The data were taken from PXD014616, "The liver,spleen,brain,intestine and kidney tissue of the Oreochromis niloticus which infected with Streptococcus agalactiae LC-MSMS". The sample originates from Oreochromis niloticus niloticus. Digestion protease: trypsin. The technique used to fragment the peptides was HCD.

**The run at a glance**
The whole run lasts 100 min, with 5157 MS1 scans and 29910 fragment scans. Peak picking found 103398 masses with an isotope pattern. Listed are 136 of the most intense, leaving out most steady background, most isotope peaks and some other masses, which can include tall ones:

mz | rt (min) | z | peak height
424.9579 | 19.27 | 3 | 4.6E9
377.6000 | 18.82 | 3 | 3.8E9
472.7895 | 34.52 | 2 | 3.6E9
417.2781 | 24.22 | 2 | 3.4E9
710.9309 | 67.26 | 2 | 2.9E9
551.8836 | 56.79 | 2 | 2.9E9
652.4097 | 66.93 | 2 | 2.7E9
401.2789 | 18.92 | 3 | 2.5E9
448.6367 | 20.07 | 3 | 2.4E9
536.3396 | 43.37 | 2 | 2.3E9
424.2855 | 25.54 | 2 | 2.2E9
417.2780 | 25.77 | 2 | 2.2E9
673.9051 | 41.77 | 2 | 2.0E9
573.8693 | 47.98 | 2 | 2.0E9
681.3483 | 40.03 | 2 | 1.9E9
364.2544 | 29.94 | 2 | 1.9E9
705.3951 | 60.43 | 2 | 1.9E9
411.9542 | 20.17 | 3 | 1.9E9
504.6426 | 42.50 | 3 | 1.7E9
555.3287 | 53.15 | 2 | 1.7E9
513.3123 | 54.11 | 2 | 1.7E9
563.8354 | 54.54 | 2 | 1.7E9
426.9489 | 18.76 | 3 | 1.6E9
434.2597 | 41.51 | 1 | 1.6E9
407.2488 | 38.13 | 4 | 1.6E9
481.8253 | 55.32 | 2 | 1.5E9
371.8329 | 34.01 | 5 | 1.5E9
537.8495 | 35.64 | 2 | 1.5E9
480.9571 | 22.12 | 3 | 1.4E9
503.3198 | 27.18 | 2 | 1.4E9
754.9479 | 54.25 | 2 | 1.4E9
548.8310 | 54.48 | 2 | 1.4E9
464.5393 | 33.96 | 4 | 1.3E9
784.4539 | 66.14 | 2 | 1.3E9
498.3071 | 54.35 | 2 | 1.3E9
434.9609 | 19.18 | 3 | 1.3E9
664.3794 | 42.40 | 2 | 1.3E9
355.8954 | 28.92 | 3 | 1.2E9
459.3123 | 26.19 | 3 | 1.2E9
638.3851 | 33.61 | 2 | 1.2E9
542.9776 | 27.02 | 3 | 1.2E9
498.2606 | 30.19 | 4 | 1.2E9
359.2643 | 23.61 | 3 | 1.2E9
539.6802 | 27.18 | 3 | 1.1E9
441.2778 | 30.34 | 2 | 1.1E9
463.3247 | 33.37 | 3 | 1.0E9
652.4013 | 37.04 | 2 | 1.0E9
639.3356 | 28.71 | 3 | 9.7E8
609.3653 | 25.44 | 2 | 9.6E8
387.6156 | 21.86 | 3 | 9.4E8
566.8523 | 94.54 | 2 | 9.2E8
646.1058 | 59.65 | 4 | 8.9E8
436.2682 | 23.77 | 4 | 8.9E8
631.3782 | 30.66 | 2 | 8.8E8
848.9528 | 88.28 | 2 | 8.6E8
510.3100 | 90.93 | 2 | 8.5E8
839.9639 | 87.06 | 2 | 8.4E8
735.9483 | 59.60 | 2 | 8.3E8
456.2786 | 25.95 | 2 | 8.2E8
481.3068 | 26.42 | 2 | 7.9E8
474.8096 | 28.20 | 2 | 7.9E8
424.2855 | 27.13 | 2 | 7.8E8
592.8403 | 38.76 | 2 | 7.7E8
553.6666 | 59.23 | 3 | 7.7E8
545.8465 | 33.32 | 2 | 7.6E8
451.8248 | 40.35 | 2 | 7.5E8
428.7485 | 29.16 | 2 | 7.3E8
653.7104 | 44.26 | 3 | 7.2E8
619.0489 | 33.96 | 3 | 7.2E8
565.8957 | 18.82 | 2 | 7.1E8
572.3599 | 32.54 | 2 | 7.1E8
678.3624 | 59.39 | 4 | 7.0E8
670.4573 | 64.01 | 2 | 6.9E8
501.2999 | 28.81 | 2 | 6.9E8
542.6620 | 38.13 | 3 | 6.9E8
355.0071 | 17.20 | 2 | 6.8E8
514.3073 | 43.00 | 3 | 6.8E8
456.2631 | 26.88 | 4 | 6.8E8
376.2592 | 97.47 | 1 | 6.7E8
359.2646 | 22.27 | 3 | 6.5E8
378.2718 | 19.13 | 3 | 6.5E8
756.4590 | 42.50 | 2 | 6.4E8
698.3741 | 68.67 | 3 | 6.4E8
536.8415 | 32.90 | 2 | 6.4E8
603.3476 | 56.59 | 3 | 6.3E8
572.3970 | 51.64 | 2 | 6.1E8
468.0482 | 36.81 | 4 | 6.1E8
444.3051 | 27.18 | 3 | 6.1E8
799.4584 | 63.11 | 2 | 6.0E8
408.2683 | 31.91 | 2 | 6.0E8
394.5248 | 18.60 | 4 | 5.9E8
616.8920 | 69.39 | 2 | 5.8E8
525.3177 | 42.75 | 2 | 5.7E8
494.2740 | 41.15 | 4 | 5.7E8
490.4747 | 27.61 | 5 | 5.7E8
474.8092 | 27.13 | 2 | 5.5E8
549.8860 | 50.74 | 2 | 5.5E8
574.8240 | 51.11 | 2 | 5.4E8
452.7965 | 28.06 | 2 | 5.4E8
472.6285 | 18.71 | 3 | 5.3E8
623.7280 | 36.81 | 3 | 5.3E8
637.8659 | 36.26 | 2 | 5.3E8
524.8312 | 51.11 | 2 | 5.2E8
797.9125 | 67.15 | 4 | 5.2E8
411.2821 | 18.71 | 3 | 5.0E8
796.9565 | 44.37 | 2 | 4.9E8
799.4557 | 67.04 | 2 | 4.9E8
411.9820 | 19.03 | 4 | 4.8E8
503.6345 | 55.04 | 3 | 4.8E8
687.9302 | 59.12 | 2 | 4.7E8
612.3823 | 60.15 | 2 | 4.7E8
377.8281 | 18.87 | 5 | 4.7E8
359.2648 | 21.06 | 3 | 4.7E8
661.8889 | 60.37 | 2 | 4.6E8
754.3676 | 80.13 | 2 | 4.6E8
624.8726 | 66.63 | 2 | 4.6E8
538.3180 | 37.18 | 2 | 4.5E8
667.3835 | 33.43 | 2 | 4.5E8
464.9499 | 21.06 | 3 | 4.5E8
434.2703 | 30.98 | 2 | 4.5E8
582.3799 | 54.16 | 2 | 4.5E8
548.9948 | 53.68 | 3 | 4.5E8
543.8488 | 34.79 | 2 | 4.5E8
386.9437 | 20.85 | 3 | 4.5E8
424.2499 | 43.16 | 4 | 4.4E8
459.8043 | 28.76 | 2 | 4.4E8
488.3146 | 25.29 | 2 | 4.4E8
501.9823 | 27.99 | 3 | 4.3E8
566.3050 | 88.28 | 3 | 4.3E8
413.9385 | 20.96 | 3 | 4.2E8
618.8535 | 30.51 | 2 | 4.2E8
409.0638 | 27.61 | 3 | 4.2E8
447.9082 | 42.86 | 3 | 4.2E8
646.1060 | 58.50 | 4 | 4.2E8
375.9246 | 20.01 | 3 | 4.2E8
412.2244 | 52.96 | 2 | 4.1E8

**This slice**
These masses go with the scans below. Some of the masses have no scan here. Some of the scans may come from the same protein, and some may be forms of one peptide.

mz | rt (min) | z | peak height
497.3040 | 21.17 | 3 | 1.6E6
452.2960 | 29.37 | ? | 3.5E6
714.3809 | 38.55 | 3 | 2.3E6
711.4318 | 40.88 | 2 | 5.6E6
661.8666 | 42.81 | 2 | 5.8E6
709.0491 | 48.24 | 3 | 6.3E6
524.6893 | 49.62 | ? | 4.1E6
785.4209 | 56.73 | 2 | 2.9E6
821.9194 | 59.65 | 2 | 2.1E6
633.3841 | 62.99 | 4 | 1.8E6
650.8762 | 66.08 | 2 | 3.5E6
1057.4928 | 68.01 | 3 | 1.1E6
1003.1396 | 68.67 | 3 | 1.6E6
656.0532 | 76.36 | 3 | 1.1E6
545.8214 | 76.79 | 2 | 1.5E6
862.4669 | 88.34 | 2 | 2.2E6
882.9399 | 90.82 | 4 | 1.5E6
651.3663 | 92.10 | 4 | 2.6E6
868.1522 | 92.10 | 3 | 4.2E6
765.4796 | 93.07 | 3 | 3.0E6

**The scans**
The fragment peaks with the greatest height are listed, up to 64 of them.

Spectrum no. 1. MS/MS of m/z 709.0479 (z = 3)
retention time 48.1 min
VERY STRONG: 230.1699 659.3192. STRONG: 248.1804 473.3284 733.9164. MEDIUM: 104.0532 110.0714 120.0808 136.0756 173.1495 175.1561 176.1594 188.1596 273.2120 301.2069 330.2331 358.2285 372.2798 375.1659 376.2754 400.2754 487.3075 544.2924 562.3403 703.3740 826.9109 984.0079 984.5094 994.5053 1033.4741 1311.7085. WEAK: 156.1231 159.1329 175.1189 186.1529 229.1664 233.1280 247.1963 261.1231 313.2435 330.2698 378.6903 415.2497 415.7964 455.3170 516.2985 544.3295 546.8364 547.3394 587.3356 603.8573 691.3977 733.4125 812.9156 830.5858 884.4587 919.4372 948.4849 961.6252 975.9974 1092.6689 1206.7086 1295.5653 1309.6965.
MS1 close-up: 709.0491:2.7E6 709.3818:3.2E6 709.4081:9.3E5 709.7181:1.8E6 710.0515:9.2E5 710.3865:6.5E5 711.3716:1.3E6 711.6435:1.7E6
Likeliest peptide: (tmt)-QGEDPYNMMK(tmt)PK(tmt) (0.99)
Protein: Cytochrome c oxidase subunit 5B, mitochondrial (COX5B, A0A669FC34)
Identified fragments: 376.2754 -> y(1)+, 473.3284 -> y(2)+, 830.5858 -> y(3)+, 415.7964 -> y(3)++, 961.6252 -> y(4)+, 1092.6689 -> y(5)+, 546.8364 -> y(5)++, 1206.7086 -> y(6)+, 603.8573 -> y(6)++, 733.9164 -> y(8)++, 884.4587 -> y(11)++, 358.2285 -> b(1)+, 415.2497 -> b(2)+, 544.2924 -> b(3)+, 659.3192 -> b(4)+, 919.4372 -> b(6)+, 1033.4741 -> b(7)+, 1295.5653 -> b(9)+, 826.9109 -> b(10)++, 455.3170 -> y(2)-H2O+, 330.2331 -> a(1)+, 516.2985 -> a(3)+, 703.3740 -> prec-NH3+++, 233.1280 -> internal PY-CO, 261.1231 -> internal PY, 375.1659 -> internal PYN, 994.5053 -> internal PYNMMK(tmt), 104.0532 -> M immonium, 136.0756 -> Y immonium, 230.1699 -> cleaved tag, 547.3394 -> y(5)++ iso1

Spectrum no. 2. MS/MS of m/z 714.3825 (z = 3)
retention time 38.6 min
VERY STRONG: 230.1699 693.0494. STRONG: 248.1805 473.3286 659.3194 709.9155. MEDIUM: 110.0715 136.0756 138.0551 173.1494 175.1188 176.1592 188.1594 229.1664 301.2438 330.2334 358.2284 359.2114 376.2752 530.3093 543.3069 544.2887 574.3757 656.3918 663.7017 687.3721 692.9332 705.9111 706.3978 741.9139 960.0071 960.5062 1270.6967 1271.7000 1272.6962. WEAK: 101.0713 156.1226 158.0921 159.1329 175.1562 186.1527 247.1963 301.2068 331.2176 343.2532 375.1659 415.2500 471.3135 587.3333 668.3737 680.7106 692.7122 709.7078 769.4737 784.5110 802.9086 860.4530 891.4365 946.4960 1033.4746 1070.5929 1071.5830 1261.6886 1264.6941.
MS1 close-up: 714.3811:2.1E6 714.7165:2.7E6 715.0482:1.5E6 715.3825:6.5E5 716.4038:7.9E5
Likeliest peptide: (tmt)-QGEDPYNM(ox)MK(tmt)PK(tmt) (0.50); alternatively (tmt)-QGEDPYNMM(ox)K(tmt)PK(tmt) (0.50)
Same sequence; the site is what is uncertain.
Protein: Cytochrome c oxidase subunit 5B, mitochondrial (COX5B, A0A669FC34)
Identified fragments (best match): 376.2752 -> y(1)+, 473.3286 -> y(2)+, 741.9139 -> y(8)++, 358.2284 -> b(1)+, 415.2500 -> b(2)+, 544.2887 -> b(3)+, 659.3194 -> b(4)+, 1033.4746 -> b(7)+, 709.9155 -> y(8)-CH4SO++, 330.2334 -> a(1)+, 693.0494 -> prec-CH4SO+++, 375.1659 -> internal PYN, 101.0713 -> Q immonium, 136.0756 -> Y immonium, 230.1699 -> cleaved tag

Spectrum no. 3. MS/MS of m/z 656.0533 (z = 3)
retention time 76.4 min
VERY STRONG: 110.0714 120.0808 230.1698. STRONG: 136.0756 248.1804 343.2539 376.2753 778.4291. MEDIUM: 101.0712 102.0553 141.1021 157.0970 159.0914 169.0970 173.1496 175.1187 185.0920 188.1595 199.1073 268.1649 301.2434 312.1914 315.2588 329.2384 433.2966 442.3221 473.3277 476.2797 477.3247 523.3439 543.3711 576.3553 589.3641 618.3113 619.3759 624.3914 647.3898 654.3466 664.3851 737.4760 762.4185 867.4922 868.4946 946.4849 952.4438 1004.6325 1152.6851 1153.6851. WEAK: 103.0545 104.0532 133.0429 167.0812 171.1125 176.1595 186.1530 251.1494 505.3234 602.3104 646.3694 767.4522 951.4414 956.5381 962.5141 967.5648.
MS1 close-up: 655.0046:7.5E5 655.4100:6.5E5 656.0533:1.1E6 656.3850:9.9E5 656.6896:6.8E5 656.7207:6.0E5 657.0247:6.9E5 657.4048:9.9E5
Likeliest peptide: (tmt)-VFTSNPSPAVLTFK(tmt) (0.95)
Protein: F-BAR domain only protein 2 (FCHO2, A0A669EFP6)
Identified fragments: 376.2753 -> y(1)+, 523.3439 -> y(2)+, 624.3914 -> y(3)+, 737.4760 -> y(4)+, 1004.6325 -> y(7)+, 329.2384 -> b(1)+, 664.3851 -> b(4)+, 778.4291 -> b(5)+, 962.5141 -> b(7)+, 646.3694 -> b(4)-H2O+, 301.2434 -> a(1)+, 268.1649 -> internal PAV, 120.0808 -> F immonium, 230.1698 -> cleaved tag

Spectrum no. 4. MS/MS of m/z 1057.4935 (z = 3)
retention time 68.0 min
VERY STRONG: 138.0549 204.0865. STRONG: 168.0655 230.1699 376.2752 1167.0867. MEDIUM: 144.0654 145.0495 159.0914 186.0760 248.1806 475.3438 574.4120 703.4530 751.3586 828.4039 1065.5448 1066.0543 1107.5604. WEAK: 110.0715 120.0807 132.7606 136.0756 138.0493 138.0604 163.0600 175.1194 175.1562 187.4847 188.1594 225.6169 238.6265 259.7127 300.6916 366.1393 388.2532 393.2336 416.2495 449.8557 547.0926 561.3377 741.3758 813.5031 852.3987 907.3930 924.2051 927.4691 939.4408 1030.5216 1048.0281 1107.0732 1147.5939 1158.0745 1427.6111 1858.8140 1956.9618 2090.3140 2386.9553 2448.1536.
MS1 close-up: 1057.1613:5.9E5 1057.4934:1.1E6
Likeliest peptide: (tmt)-WGYDTSNSTWEVVK(tmt), glycosylated (about 1038 Da of glycan, composition uncertain), taking the precursor as the M+2 isotope peak (0.90)
Protein: Alpha glucosidase 2 (gaa2, I3J7K9)
Identified fragments: 376.2752 -> y(1)+, 475.3438 -> y(2)+, 574.4120 -> y(3)+, 703.4530 -> y(4)+, 416.2495 -> b(1)+, 751.3586 -> b(4)+, 939.4408 -> b(6)+, 388.2532 -> a(1)+, 138.0549 -> ox HexNAc fragment, 144.0654 -> ox HexNAc fragment, 168.0655 -> ox HexNAc-2H2O, 186.0760 -> ox HexNAc-H2O, 204.0865 -> ox HexNAc, 366.1393 -> ox HexHexNAc, 1065.5448 -> Y0++, 1167.0867 -> Y1++, 136.0756 -> Y immonium, 159.0914 -> W immonium, 230.1699 -> cleaved tag, 1066.0543 -> Y0++ iso1

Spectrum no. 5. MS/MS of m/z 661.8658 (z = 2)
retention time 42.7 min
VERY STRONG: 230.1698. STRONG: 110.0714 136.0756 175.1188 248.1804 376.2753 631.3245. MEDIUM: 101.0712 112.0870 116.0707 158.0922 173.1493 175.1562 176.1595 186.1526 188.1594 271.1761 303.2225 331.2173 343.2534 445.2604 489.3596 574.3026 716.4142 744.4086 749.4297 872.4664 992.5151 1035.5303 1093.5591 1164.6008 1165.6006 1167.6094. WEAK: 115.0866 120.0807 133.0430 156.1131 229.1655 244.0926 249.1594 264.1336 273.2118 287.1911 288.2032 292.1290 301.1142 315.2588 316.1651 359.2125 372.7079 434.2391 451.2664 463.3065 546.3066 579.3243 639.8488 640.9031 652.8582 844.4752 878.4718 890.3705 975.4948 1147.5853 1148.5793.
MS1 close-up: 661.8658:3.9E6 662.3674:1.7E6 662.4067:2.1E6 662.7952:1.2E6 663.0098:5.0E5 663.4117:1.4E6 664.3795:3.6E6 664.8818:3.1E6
Likeliest peptide: (tmt)-TNEGIQYLR (0.99)
Protein: Ribosomal protein S10 (RPS10, I3KBR8)
Identified fragments: 175.1188 -> y(1)+, 288.2032 -> y(2)+, 451.2664 -> y(3)+, 579.3243 -> y(4)+, 749.4297 -> y(6)+, 878.4718 -> y(7)+, 992.5151 -> y(8)+, 331.2173 -> b(1)+, 445.2604 -> b(2)+, 574.3026 -> b(3)+, 631.3245 -> b(4)+, 744.4086 -> b(5)+, 872.4664 -> b(6)+, 1035.5303 -> b(7)+, 158.0922 -> y(1)-NH3+, 271.1761 -> y(2)-NH3+, 434.2391 -> y(3)-NH3+, 975.4948 -> y(8)-NH3+, 303.2225 -> a(1)+, 546.3066 -> a(3)+, 716.4142 -> a(5)+, 844.4752 -> a(6)+, 652.8582 -> prec-H2O++, 301.1142 -> internal NEG, 101.0712 -> Q immonium, 112.0870 -> R-NH3 immonium, 136.0756 -> Y immonium, 230.1698 -> cleaved tag

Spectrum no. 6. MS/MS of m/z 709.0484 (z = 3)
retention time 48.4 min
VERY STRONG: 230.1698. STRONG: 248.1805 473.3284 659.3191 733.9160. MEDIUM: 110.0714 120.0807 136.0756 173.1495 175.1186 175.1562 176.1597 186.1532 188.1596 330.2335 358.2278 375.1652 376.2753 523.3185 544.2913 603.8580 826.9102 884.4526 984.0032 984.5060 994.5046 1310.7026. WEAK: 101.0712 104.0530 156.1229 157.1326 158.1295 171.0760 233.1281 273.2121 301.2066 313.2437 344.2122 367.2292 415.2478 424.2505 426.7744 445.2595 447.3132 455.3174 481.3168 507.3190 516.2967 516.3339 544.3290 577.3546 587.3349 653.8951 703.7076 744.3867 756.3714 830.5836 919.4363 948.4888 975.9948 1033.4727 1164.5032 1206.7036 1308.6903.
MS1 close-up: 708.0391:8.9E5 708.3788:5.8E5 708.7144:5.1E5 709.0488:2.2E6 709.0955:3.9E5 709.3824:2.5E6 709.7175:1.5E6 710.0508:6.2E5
The same precursor as scan 1 and at about the same time. Shared peaks include scan 1's b(10)++, y(1)+, y(2)+, y(3)+, y(6)+, y(6)++, y(8)++ and y(11)++.
Likeliest peptide: (tmt)-QGEDPYNMMK(tmt)PK(tmt) (0.99)
Protein: Cytochrome c oxidase subunit 5B, mitochondrial (COX5B, A0A669FC34)
Identified fragments: 376.2753 -> y(1)+, 473.3284 -> y(2)+, 830.5836 -> y(3)+, 481.3168 -> y(4)++, 1206.7036 -> y(6)+, 603.8580 -> y(6)++, 733.9160 -> y(8)++, 884.4526 -> y(11)++, 358.2278 -> b(1)+, 415.2478 -> b(2)+, 544.2913 -> b(3)+, 659.3191 -> b(4)+, 756.3714 -> b(5)+, 919.4363 -> b(6)+, 1033.4727 -> b(7)+, 1164.5032 -> b(8)+, 826.9102 -> b(10)++, 455.3174 -> y(2)-H2O+, 330.2335 -> a(1)+, 516.2967 -> a(3)+, 375.1652 -> internal PYN, 994.5046 -> internal PYNMMK(tmt), 101.0712 -> Q immonium, 104.0530 -> M immonium, 136.0756 -> Y immonium, 230.1698 -> cleaved tag

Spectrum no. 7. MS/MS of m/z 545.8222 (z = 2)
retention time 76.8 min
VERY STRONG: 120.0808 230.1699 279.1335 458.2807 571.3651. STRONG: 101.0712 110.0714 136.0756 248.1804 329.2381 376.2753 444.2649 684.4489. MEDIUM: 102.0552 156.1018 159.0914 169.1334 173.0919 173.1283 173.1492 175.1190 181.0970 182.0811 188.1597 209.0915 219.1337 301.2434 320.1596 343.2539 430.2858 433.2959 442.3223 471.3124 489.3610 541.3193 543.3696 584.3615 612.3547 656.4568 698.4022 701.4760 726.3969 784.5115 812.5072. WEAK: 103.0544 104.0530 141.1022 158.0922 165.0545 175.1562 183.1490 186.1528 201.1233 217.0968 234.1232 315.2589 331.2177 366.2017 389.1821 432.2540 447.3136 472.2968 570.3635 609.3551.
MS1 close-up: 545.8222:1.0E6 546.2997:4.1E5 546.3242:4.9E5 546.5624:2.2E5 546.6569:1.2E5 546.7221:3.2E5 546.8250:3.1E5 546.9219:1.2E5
Likeliest peptide: none found

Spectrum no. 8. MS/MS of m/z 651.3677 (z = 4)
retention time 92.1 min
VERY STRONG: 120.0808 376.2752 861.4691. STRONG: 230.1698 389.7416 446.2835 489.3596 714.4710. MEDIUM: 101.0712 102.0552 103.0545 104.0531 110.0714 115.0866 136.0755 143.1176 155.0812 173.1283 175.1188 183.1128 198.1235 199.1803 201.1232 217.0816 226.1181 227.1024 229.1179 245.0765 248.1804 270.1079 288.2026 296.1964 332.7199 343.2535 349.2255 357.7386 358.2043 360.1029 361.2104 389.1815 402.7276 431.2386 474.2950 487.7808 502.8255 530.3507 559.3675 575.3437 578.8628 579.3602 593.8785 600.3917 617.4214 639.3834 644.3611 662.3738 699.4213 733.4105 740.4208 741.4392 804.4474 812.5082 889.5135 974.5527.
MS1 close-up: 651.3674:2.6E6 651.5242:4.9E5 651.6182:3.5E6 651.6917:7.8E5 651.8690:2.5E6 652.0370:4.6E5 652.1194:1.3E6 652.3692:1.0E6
Likeliest peptide: (tmt)-MITSAAGIISLLDEDEPQLK(tmt) (0.99)
Protein: 26S proteasome non-ATPase regulatory subunit 1 (PSMD1, I3J315)
Identified fragments: 376.2752 -> y(1)+, 489.3596 -> y(2)+, 617.4214 -> y(3)+, 714.4710 -> y(4)+, 357.7386 -> y(4)++, 361.2104 -> b(1)+, 474.2950 -> b(2)+, 575.3437 -> b(3)+, 662.3738 -> b(4)+, 733.4105 -> b(5)+, 804.4474 -> b(6)+, 861.4691 -> b(7)+, 974.5527 -> b(8)+, 600.3917 -> y(3)-NH3+, 349.2255 -> y(4)-NH3++, 644.3611 -> b(4)-H2O+, 360.1029 -> internal DED, 101.0712 -> Q immonium, 102.0552 -> E immonium, 104.0531 -> M immonium, 230.1698 -> cleaved tag

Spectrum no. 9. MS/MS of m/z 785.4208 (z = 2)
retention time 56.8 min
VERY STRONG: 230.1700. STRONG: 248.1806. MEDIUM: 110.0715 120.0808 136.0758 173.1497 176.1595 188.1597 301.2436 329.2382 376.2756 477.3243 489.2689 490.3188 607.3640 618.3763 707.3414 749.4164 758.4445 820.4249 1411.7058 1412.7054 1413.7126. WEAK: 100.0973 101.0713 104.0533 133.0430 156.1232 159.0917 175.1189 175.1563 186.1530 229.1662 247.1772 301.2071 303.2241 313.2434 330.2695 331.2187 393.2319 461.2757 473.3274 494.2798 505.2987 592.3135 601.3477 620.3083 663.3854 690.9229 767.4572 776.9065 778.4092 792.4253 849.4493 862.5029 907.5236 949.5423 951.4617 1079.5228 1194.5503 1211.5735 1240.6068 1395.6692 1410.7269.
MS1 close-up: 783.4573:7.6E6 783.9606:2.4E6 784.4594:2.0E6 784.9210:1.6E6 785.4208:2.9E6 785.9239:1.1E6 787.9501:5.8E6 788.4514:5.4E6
Likeliest peptide: (tmt)-VC(cam)MSLMQNK(tmt) with an M+1 precursor (0.99)
Protein: 26S proteasome non-ATPase regulatory subunit 1 (PSMD1, I3J315)
Identified fragments: 376.2756 -> y(1)+, 490.3188 -> y(2)+, 618.3763 -> y(3)+, 749.4164 -> y(4)+, 862.5029 -> y(5)+, 1240.6068 -> y(8)+, 329.2382 -> b(1)+, 489.2689 -> b(2)+, 620.3083 -> b(3)+, 707.3414 -> b(4)+, 820.4249 -> b(5)+, 951.4617 -> b(6)+, 1079.5228 -> b(7)+, 601.3477 -> y(3)-NH3+, 301.2436 -> a(1)+, 461.2757 -> a(2)+, 592.3135 -> a(3)+, 792.4253 -> a(5)+, 101.0713 -> Q immonium, 104.0533 -> M immonium, 133.0430 -> C(cam) immonium, 230.1700 -> cleaved tag

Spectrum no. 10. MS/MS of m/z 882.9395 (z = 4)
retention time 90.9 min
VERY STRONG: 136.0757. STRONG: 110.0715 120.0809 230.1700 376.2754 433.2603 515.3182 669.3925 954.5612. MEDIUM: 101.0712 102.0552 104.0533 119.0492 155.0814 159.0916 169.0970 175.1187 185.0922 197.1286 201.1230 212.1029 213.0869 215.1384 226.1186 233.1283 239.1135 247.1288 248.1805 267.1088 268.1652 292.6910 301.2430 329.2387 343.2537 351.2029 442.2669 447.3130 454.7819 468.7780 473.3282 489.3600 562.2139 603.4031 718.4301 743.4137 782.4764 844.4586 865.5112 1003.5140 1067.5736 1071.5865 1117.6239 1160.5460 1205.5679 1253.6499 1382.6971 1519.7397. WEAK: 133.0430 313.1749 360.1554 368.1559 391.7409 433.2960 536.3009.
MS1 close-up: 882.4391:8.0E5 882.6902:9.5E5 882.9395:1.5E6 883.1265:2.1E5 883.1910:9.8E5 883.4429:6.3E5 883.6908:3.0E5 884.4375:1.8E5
Likeliest peptide: (tmt)-VWPGLTAYPDFSDEVTHEWWYDNLK(tmt) with an M+2 precursor (0.99)
Protein: Alpha glucosidase 2 (gaa2, I3J7K9)
Identified fragments: 376.2754 -> y(1)+, 489.3600 -> y(2)+, 603.4031 -> y(3)+, 718.4301 -> y(4)+, 1067.5736 -> y(6)+, 1253.6499 -> y(7)+, 1382.6971 -> y(8)+, 1205.5679 -> y(17)++, 329.2387 -> b(1)+, 515.3182 -> b(2)+, 669.3925 -> b(4)+, 782.4764 -> b(5)+, 954.5612 -> b(7)+, 1117.6239 -> b(8)+, 351.2029 -> y(4)-NH3++, 865.5112 -> b(6)-H2O+, 301.2430 -> a(1)+, 155.0814 -> internal PG, 185.0922 -> internal PD-CO, 197.1286 -> internal LT-H2O, 201.1230 -> internal VT, 213.0869 -> internal PD, 215.1384 -> internal LT, 239.1135 -> internal TH, 267.1088 -> internal HE, 268.1652 -> internal PGL, 360.1554 -> internal PDF, 368.1559 -> internal THE, 562.2139 -> internal PDFSD, 102.0552 -> E immonium, 110.0715 -> H immonium, 120.0809 -> F immonium, 136.0757 -> Y immonium, 159.0916 -> W immonium, 230.1700 -> cleaved tag

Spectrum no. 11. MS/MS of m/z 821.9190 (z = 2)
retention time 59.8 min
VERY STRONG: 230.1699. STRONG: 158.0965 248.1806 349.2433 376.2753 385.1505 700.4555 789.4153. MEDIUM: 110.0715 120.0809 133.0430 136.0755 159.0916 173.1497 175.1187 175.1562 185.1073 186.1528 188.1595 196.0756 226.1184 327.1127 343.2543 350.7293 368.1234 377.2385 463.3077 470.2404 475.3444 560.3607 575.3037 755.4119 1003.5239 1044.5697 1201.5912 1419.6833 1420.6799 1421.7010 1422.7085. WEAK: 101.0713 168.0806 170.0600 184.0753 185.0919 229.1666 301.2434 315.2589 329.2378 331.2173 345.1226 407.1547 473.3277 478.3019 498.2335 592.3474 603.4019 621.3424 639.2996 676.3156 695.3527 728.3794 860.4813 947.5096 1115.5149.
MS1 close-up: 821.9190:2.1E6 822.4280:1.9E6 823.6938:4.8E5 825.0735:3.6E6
Likeliest peptide: (tmt)-FM(ox)DFTYESK(tmt) with an M+1 precursor (0.80)
Protein: Alpha glucosidase 2 (gaa2, I3J7K9), if the peptide is right
Identified fragments: 376.2753 -> y(1)+, 463.3077 -> y(2)+, 592.3474 -> y(3)+, 755.4119 -> y(4)+, 1003.5239 -> y(6)+, 377.2385 -> b(1)+, 639.2996 -> b(3)+, 1201.5912 -> y(8)-CH4SO+, 575.3037 -> b(3)-CH4SO+, 1115.5149 -> b(7)-CH4SO+, 349.2433 -> a(1)+, 789.4153 -> prec-CH4SO++, 120.0809 -> F immonium, 136.0755 -> Y immonium, 230.1699 -> cleaved tag

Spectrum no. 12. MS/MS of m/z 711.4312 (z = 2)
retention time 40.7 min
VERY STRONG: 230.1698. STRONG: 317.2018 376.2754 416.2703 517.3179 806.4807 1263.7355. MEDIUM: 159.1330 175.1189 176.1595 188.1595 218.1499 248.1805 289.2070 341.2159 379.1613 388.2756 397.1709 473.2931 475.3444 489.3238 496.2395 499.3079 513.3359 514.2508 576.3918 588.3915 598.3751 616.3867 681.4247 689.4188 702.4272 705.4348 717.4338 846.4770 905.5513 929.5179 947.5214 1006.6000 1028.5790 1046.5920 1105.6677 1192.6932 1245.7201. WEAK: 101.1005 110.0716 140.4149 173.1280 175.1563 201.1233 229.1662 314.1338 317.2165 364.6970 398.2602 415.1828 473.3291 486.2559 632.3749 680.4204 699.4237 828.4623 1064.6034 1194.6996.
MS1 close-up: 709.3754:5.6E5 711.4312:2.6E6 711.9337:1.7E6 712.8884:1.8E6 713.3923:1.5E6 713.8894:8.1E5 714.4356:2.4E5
Likeliest peptide: (tmt)-SVTVTETVK(tmt) (0.99)
Protein: Neurofilament medium chain a (nefma, I3J829)
Identified fragments: 376.2754 -> y(1)+, 475.3444 -> y(2)+, 576.3918 -> y(3)+, 705.4348 -> y(4)+, 806.4807 -> y(5)+, 905.5513 -> y(6)+, 1006.6000 -> y(7)+, 1105.6677 -> y(8)+, 317.2018 -> b(1)+, 416.2703 -> b(2)+, 517.3179 -> b(3)+, 616.3867 -> b(4)+, 717.4338 -> b(5)+, 846.4770 -> b(6)+, 947.5214 -> b(7)+, 1046.5920 -> b(8)+, 398.2602 -> b(2)-H2O+, 499.3079 -> b(3)-H2O+, 598.3751 -> b(4)-H2O+, 699.4237 -> b(5)-H2O+, 828.4623 -> b(6)-H2O+, 929.5179 -> b(7)-H2O+, 1028.5790 -> b(8)-H2O+, 289.2070 -> a(1)+, 388.2756 -> a(2)+, 489.3238 -> a(3)+, 588.3915 -> a(4)+, 702.4272 -> prec-H2O++, 173.1280 -> internal VT-CO, 201.1233 -> internal VT, 230.1698 -> cleaved tag

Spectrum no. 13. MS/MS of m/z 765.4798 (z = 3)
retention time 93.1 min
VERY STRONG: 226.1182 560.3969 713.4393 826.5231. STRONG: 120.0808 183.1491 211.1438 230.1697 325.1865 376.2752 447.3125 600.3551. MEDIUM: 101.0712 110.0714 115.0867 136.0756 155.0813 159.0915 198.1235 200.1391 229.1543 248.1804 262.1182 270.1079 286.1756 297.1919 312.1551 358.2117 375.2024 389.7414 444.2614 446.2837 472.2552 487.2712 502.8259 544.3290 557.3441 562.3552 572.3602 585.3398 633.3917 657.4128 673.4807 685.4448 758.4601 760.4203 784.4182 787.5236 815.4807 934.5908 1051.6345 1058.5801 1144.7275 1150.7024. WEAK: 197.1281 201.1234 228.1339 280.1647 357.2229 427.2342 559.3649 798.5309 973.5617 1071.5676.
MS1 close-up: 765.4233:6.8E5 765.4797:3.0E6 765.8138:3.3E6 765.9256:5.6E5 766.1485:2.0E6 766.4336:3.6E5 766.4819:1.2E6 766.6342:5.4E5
Likeliest peptide: (tmt)-EQLIIPQVPLFNILAK(tmt) (0.99)
Protein: Ubiquitin carboxyl-terminal hydrolase 39 (USP39, I3K6L7)
Identified fragments: 376.2752 -> y(1)+, 447.3125 -> y(2)+, 560.3969 -> y(3)+, 673.4807 -> y(4)+, 787.5236 -> y(5)+, 934.5908 -> y(6)+, 1144.7275 -> y(8)+, 487.2712 -> b(2)+, 600.3551 -> b(3)+, 713.4393 -> b(4)+, 826.5231 -> b(5)+, 1051.6345 -> b(7)+, 1150.7024 -> b(8)+, 572.3602 -> a(3)+, 685.4448 -> a(4)+, 798.5309 -> a(5)+, 183.1491 -> internal IP-CO, 197.1281 -> internal VP, 198.1235 -> internal PQ-CO, 200.1391 -> internal QV-CO, 211.1438 -> internal IP, 226.1182 -> internal PQ, 228.1339 -> internal QV, 262.1182 -> internal FN, 325.1865 -> internal PQV, 358.2117 -> internal PLF, 375.2024 -> internal LFN, 472.2552 -> internal PLFN, 585.3398 -> internal PLFNI, 101.0712 -> Q immonium, 120.0808 -> F immonium, 230.1697 -> cleaved tag

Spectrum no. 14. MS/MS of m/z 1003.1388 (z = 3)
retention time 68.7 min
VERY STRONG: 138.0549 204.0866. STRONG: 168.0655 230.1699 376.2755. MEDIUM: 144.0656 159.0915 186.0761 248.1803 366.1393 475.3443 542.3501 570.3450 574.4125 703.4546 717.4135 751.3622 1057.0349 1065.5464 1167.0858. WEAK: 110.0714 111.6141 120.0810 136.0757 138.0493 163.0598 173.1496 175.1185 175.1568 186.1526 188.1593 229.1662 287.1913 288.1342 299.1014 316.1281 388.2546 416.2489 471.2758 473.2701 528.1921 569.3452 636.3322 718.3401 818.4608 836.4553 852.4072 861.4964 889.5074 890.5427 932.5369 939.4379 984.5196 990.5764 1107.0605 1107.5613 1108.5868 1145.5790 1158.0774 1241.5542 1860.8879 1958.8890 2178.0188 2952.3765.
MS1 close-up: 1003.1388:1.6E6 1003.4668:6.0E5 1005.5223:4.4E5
Likeliest peptide: (tmt)-WGYDTSNSTWEVVK(tmt) with an N-glycan of about 876 Da, composition not settled, taking the precursor as the M+1 isotope peak (0.90)
Protein: Alpha glucosidase 2 (gaa2, I3J7K9)
Identified fragments: 376.2755 -> y(1)+, 475.3443 -> y(2)+, 574.4125 -> y(3)+, 703.4546 -> y(4)+, 990.5764 -> y(6)+, 416.2489 -> b(1)+, 473.2701 -> b(2)+, 636.3322 -> b(3)+, 751.3622 -> b(4)+, 852.4072 -> b(5)+, 939.4379 -> b(6)+, 1241.5542 -> b(9)+, 388.2546 -> a(1)+, 138.0549 -> ox HexNAc fragment, 144.0656 -> ox HexNAc fragment, 168.0655 -> ox HexNAc-2H2O, 186.0761 -> ox HexNAc-H2O, 204.0866 -> ox HexNAc, 366.1393 -> ox HexHexNAc, 528.1921 -> ox Hex2HexNAc, 1065.5464 -> Y0++, 1167.0858 -> Y1++, 288.1342 -> internal TW, 316.1281 -> internal WE, 136.0757 -> Y immonium, 159.0915 -> W immonium, 230.1699 -> cleaved tag

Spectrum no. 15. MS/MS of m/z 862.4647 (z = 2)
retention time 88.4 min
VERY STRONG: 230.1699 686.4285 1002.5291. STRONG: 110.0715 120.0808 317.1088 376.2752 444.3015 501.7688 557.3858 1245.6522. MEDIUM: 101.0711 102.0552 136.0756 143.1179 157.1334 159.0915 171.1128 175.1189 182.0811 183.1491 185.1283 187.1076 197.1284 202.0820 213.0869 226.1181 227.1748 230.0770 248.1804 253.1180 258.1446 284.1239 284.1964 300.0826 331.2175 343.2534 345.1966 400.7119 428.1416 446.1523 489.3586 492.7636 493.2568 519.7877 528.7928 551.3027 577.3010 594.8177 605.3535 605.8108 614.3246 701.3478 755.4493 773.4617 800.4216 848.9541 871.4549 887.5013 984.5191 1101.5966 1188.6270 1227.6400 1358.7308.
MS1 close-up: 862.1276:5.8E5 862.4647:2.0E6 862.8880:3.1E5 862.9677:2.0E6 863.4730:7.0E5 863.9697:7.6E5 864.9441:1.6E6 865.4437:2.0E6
Likeliest peptide: (tmt)-TILESNDVSGLLAY (0.99)
Protein: 26S proteasome non-ATPase regulatory subunit 1 (PSMD1, I3J315)
Identified fragments: 182.0811 -> y(1)+, 253.1180 -> y(2)+, 331.2175 -> b(1)+, 444.3015 -> b(2)+, 557.3858 -> b(3)+, 686.4285 -> b(4)+, 773.4617 -> b(5)+, 887.5013 -> b(6)+, 1002.5291 -> b(7)+, 1101.5966 -> b(8)+, 1188.6270 -> b(9)+, 1245.6522 -> b(10)+, 1358.7308 -> b(11)+, 755.4493 -> b(5)-H2O+, 984.5191 -> b(7)-H2O+, 1227.6400 -> b(10)-H2O+, 143.1179 -> internal GL-CO, 157.1334 -> internal LA-CO, 171.1128 -> internal GL, 185.1283 -> internal LA, 187.1076 -> internal VS, 202.0820 -> internal SN, 227.1748 -> internal IL, 230.0770 -> internal ND, 258.1446 -> internal SGL, 284.1964 -> internal GLL, 317.1088 -> internal SND, 446.1523 -> internal ESND, 102.0552 -> E immonium, 136.0756 -> Y immonium, 230.1699 -> cleaved tag

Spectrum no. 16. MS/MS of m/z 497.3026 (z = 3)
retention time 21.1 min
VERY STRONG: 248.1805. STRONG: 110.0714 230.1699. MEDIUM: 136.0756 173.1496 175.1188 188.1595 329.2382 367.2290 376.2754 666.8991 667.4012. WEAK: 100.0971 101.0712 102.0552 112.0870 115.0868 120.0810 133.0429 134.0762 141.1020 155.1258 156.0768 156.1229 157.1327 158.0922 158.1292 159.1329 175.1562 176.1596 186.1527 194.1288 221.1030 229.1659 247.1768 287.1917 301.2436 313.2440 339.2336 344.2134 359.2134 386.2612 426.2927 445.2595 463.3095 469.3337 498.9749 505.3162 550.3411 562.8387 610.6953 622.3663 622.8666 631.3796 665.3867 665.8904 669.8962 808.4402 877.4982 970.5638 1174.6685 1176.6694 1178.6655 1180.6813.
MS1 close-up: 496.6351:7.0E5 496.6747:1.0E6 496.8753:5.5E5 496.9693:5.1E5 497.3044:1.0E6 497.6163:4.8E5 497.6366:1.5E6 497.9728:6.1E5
Likeliest peptide: not identified

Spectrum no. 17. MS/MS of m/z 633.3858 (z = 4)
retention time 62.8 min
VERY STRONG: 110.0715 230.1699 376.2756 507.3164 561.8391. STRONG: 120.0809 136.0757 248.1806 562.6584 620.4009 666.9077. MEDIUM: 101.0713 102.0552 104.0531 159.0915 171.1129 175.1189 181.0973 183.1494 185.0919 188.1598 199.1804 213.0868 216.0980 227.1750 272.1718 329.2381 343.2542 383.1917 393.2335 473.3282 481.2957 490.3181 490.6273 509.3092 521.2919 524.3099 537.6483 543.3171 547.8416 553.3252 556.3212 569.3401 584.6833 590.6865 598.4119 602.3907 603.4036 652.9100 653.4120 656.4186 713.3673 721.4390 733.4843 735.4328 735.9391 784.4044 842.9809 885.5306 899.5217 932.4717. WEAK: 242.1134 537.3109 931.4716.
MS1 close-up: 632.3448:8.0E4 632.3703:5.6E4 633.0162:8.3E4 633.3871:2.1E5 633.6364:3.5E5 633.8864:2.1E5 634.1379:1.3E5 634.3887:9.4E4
Likeliest peptide: (tmt)-YQPFK(tmt)PLHTGGIIIMK(tmt) (0.99)
Protein: 26S proteasome non-ATPase regulatory subunit 1 (PSMD1, I3J315)
Identified fragments: 376.2756 -> y(1)+, 507.3164 -> y(2)+, 620.4009 -> y(3)+, 733.4843 -> y(4)+, 393.2335 -> b(1)+, 521.2919 -> b(2)+, 561.8391 -> b(5)++, 666.9077 -> b(7)++, 735.4328 -> b(8)++, 490.6273 -> b(8)+++, 524.3099 -> b(9)+++, 543.3171 -> b(10)+++, 842.9809 -> b(11)++, 899.5217 -> b(12)++, 602.3907 -> y(3)-H2O+, 553.3252 -> b(5)-NH3++, 171.1129 -> internal GI, 199.1804 -> internal II-CO, 216.0980 -> internal TGG, 227.1750 -> internal II, 101.0713 -> Q immonium, 104.0531 -> M immonium, 110.0715 -> H immonium, 120.0809 -> F immonium, 136.0757 -> Y immonium, 230.1699 -> cleaved tag, 735.9391 -> b(8)++ iso1

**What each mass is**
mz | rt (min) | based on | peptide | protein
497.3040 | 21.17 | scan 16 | unlabelled | -
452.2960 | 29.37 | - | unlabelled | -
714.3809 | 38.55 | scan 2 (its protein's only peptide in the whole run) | (tmt)-QGEDPYNM(ox)MK(tmt)PK(tmt) (site uncertain) | COX5B (rests on one peptide)
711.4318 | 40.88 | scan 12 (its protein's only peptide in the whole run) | (tmt)-SVTVTETVK(tmt) | nefma (rests on one peptide)
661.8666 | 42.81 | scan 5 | (tmt)-TNEGIQYLR | RPS10
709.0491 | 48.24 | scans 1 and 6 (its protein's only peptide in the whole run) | (tmt)-QGEDPYNMMK(tmt)PK(tmt) | COX5B (rests on one peptide)
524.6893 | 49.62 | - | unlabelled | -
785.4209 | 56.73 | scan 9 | (tmt)-VC(cam)MSLMQNK(tmt) with an M+1 precursor | PSMD1
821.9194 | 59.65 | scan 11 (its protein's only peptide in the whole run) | (tmt)-FM(ox)DFTYESK(tmt) with an M+1 precursor (uncertain) | gaa2, if the peptide is right (rests on one peptide)
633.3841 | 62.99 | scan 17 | (tmt)-YQPFK(tmt)PLHTGGIIIMK(tmt) | PSMD1
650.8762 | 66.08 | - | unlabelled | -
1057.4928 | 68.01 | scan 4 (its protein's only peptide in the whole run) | (tmt)-WGYDTSNSTWEVVK(tmt) plus an N-glycan near 1038 Da; its composition is open, taking the precursor as the M+2 isotope peak | gaa2 (rests on one peptide)
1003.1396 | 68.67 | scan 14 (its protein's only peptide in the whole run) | (tmt)-WGYDTSNSTWEVVK(tmt) with an N-glycan of about 876 Da, composition not settled, taking the precursor as the M+1 isotope peak | gaa2 (rests on one peptide)
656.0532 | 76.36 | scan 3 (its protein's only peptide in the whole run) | (tmt)-VFTSNPSPAVLTFK(tmt) | FCHO2 (rests on one peptide)
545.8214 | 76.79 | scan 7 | unlabelled | -
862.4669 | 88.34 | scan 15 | (tmt)-TILESNDVSGLLAY | PSMD1
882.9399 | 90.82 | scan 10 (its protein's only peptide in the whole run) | (tmt)-VWPGLTAYPDFSDEVTHEWWYDNLK(tmt) with an M+2 precursor | gaa2 (rests on one peptide)
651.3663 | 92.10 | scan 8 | (tmt)-MITSAAGIISLLDEDEPQLK(tmt) | PSMD1
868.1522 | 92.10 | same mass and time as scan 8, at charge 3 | (tmt)-MITSAAGIISLLDEDEPQLK(tmt) | PSMD1
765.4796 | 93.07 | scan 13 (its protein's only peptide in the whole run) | (tmt)-EQLIIPQVPLFNILAK(tmt) | USP39 (rests on one peptide)

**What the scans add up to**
- Scans 4, 10 and 14: 2 peptides of Alpha glucosidase 2 (gaa2, I3J7K9). These scans cover residues 414-427 and 518-542 of its 976 residues. Scan 11 may belong here too.
- Scans 8, 9, 15 and 17: 4 peptides of 26S proteasome non-ATPase regulatory subunit 1 (PSMD1, I3J315). These scans cover residues 1-20, 167-180, 184-192 and 904-919 of its 957 residues.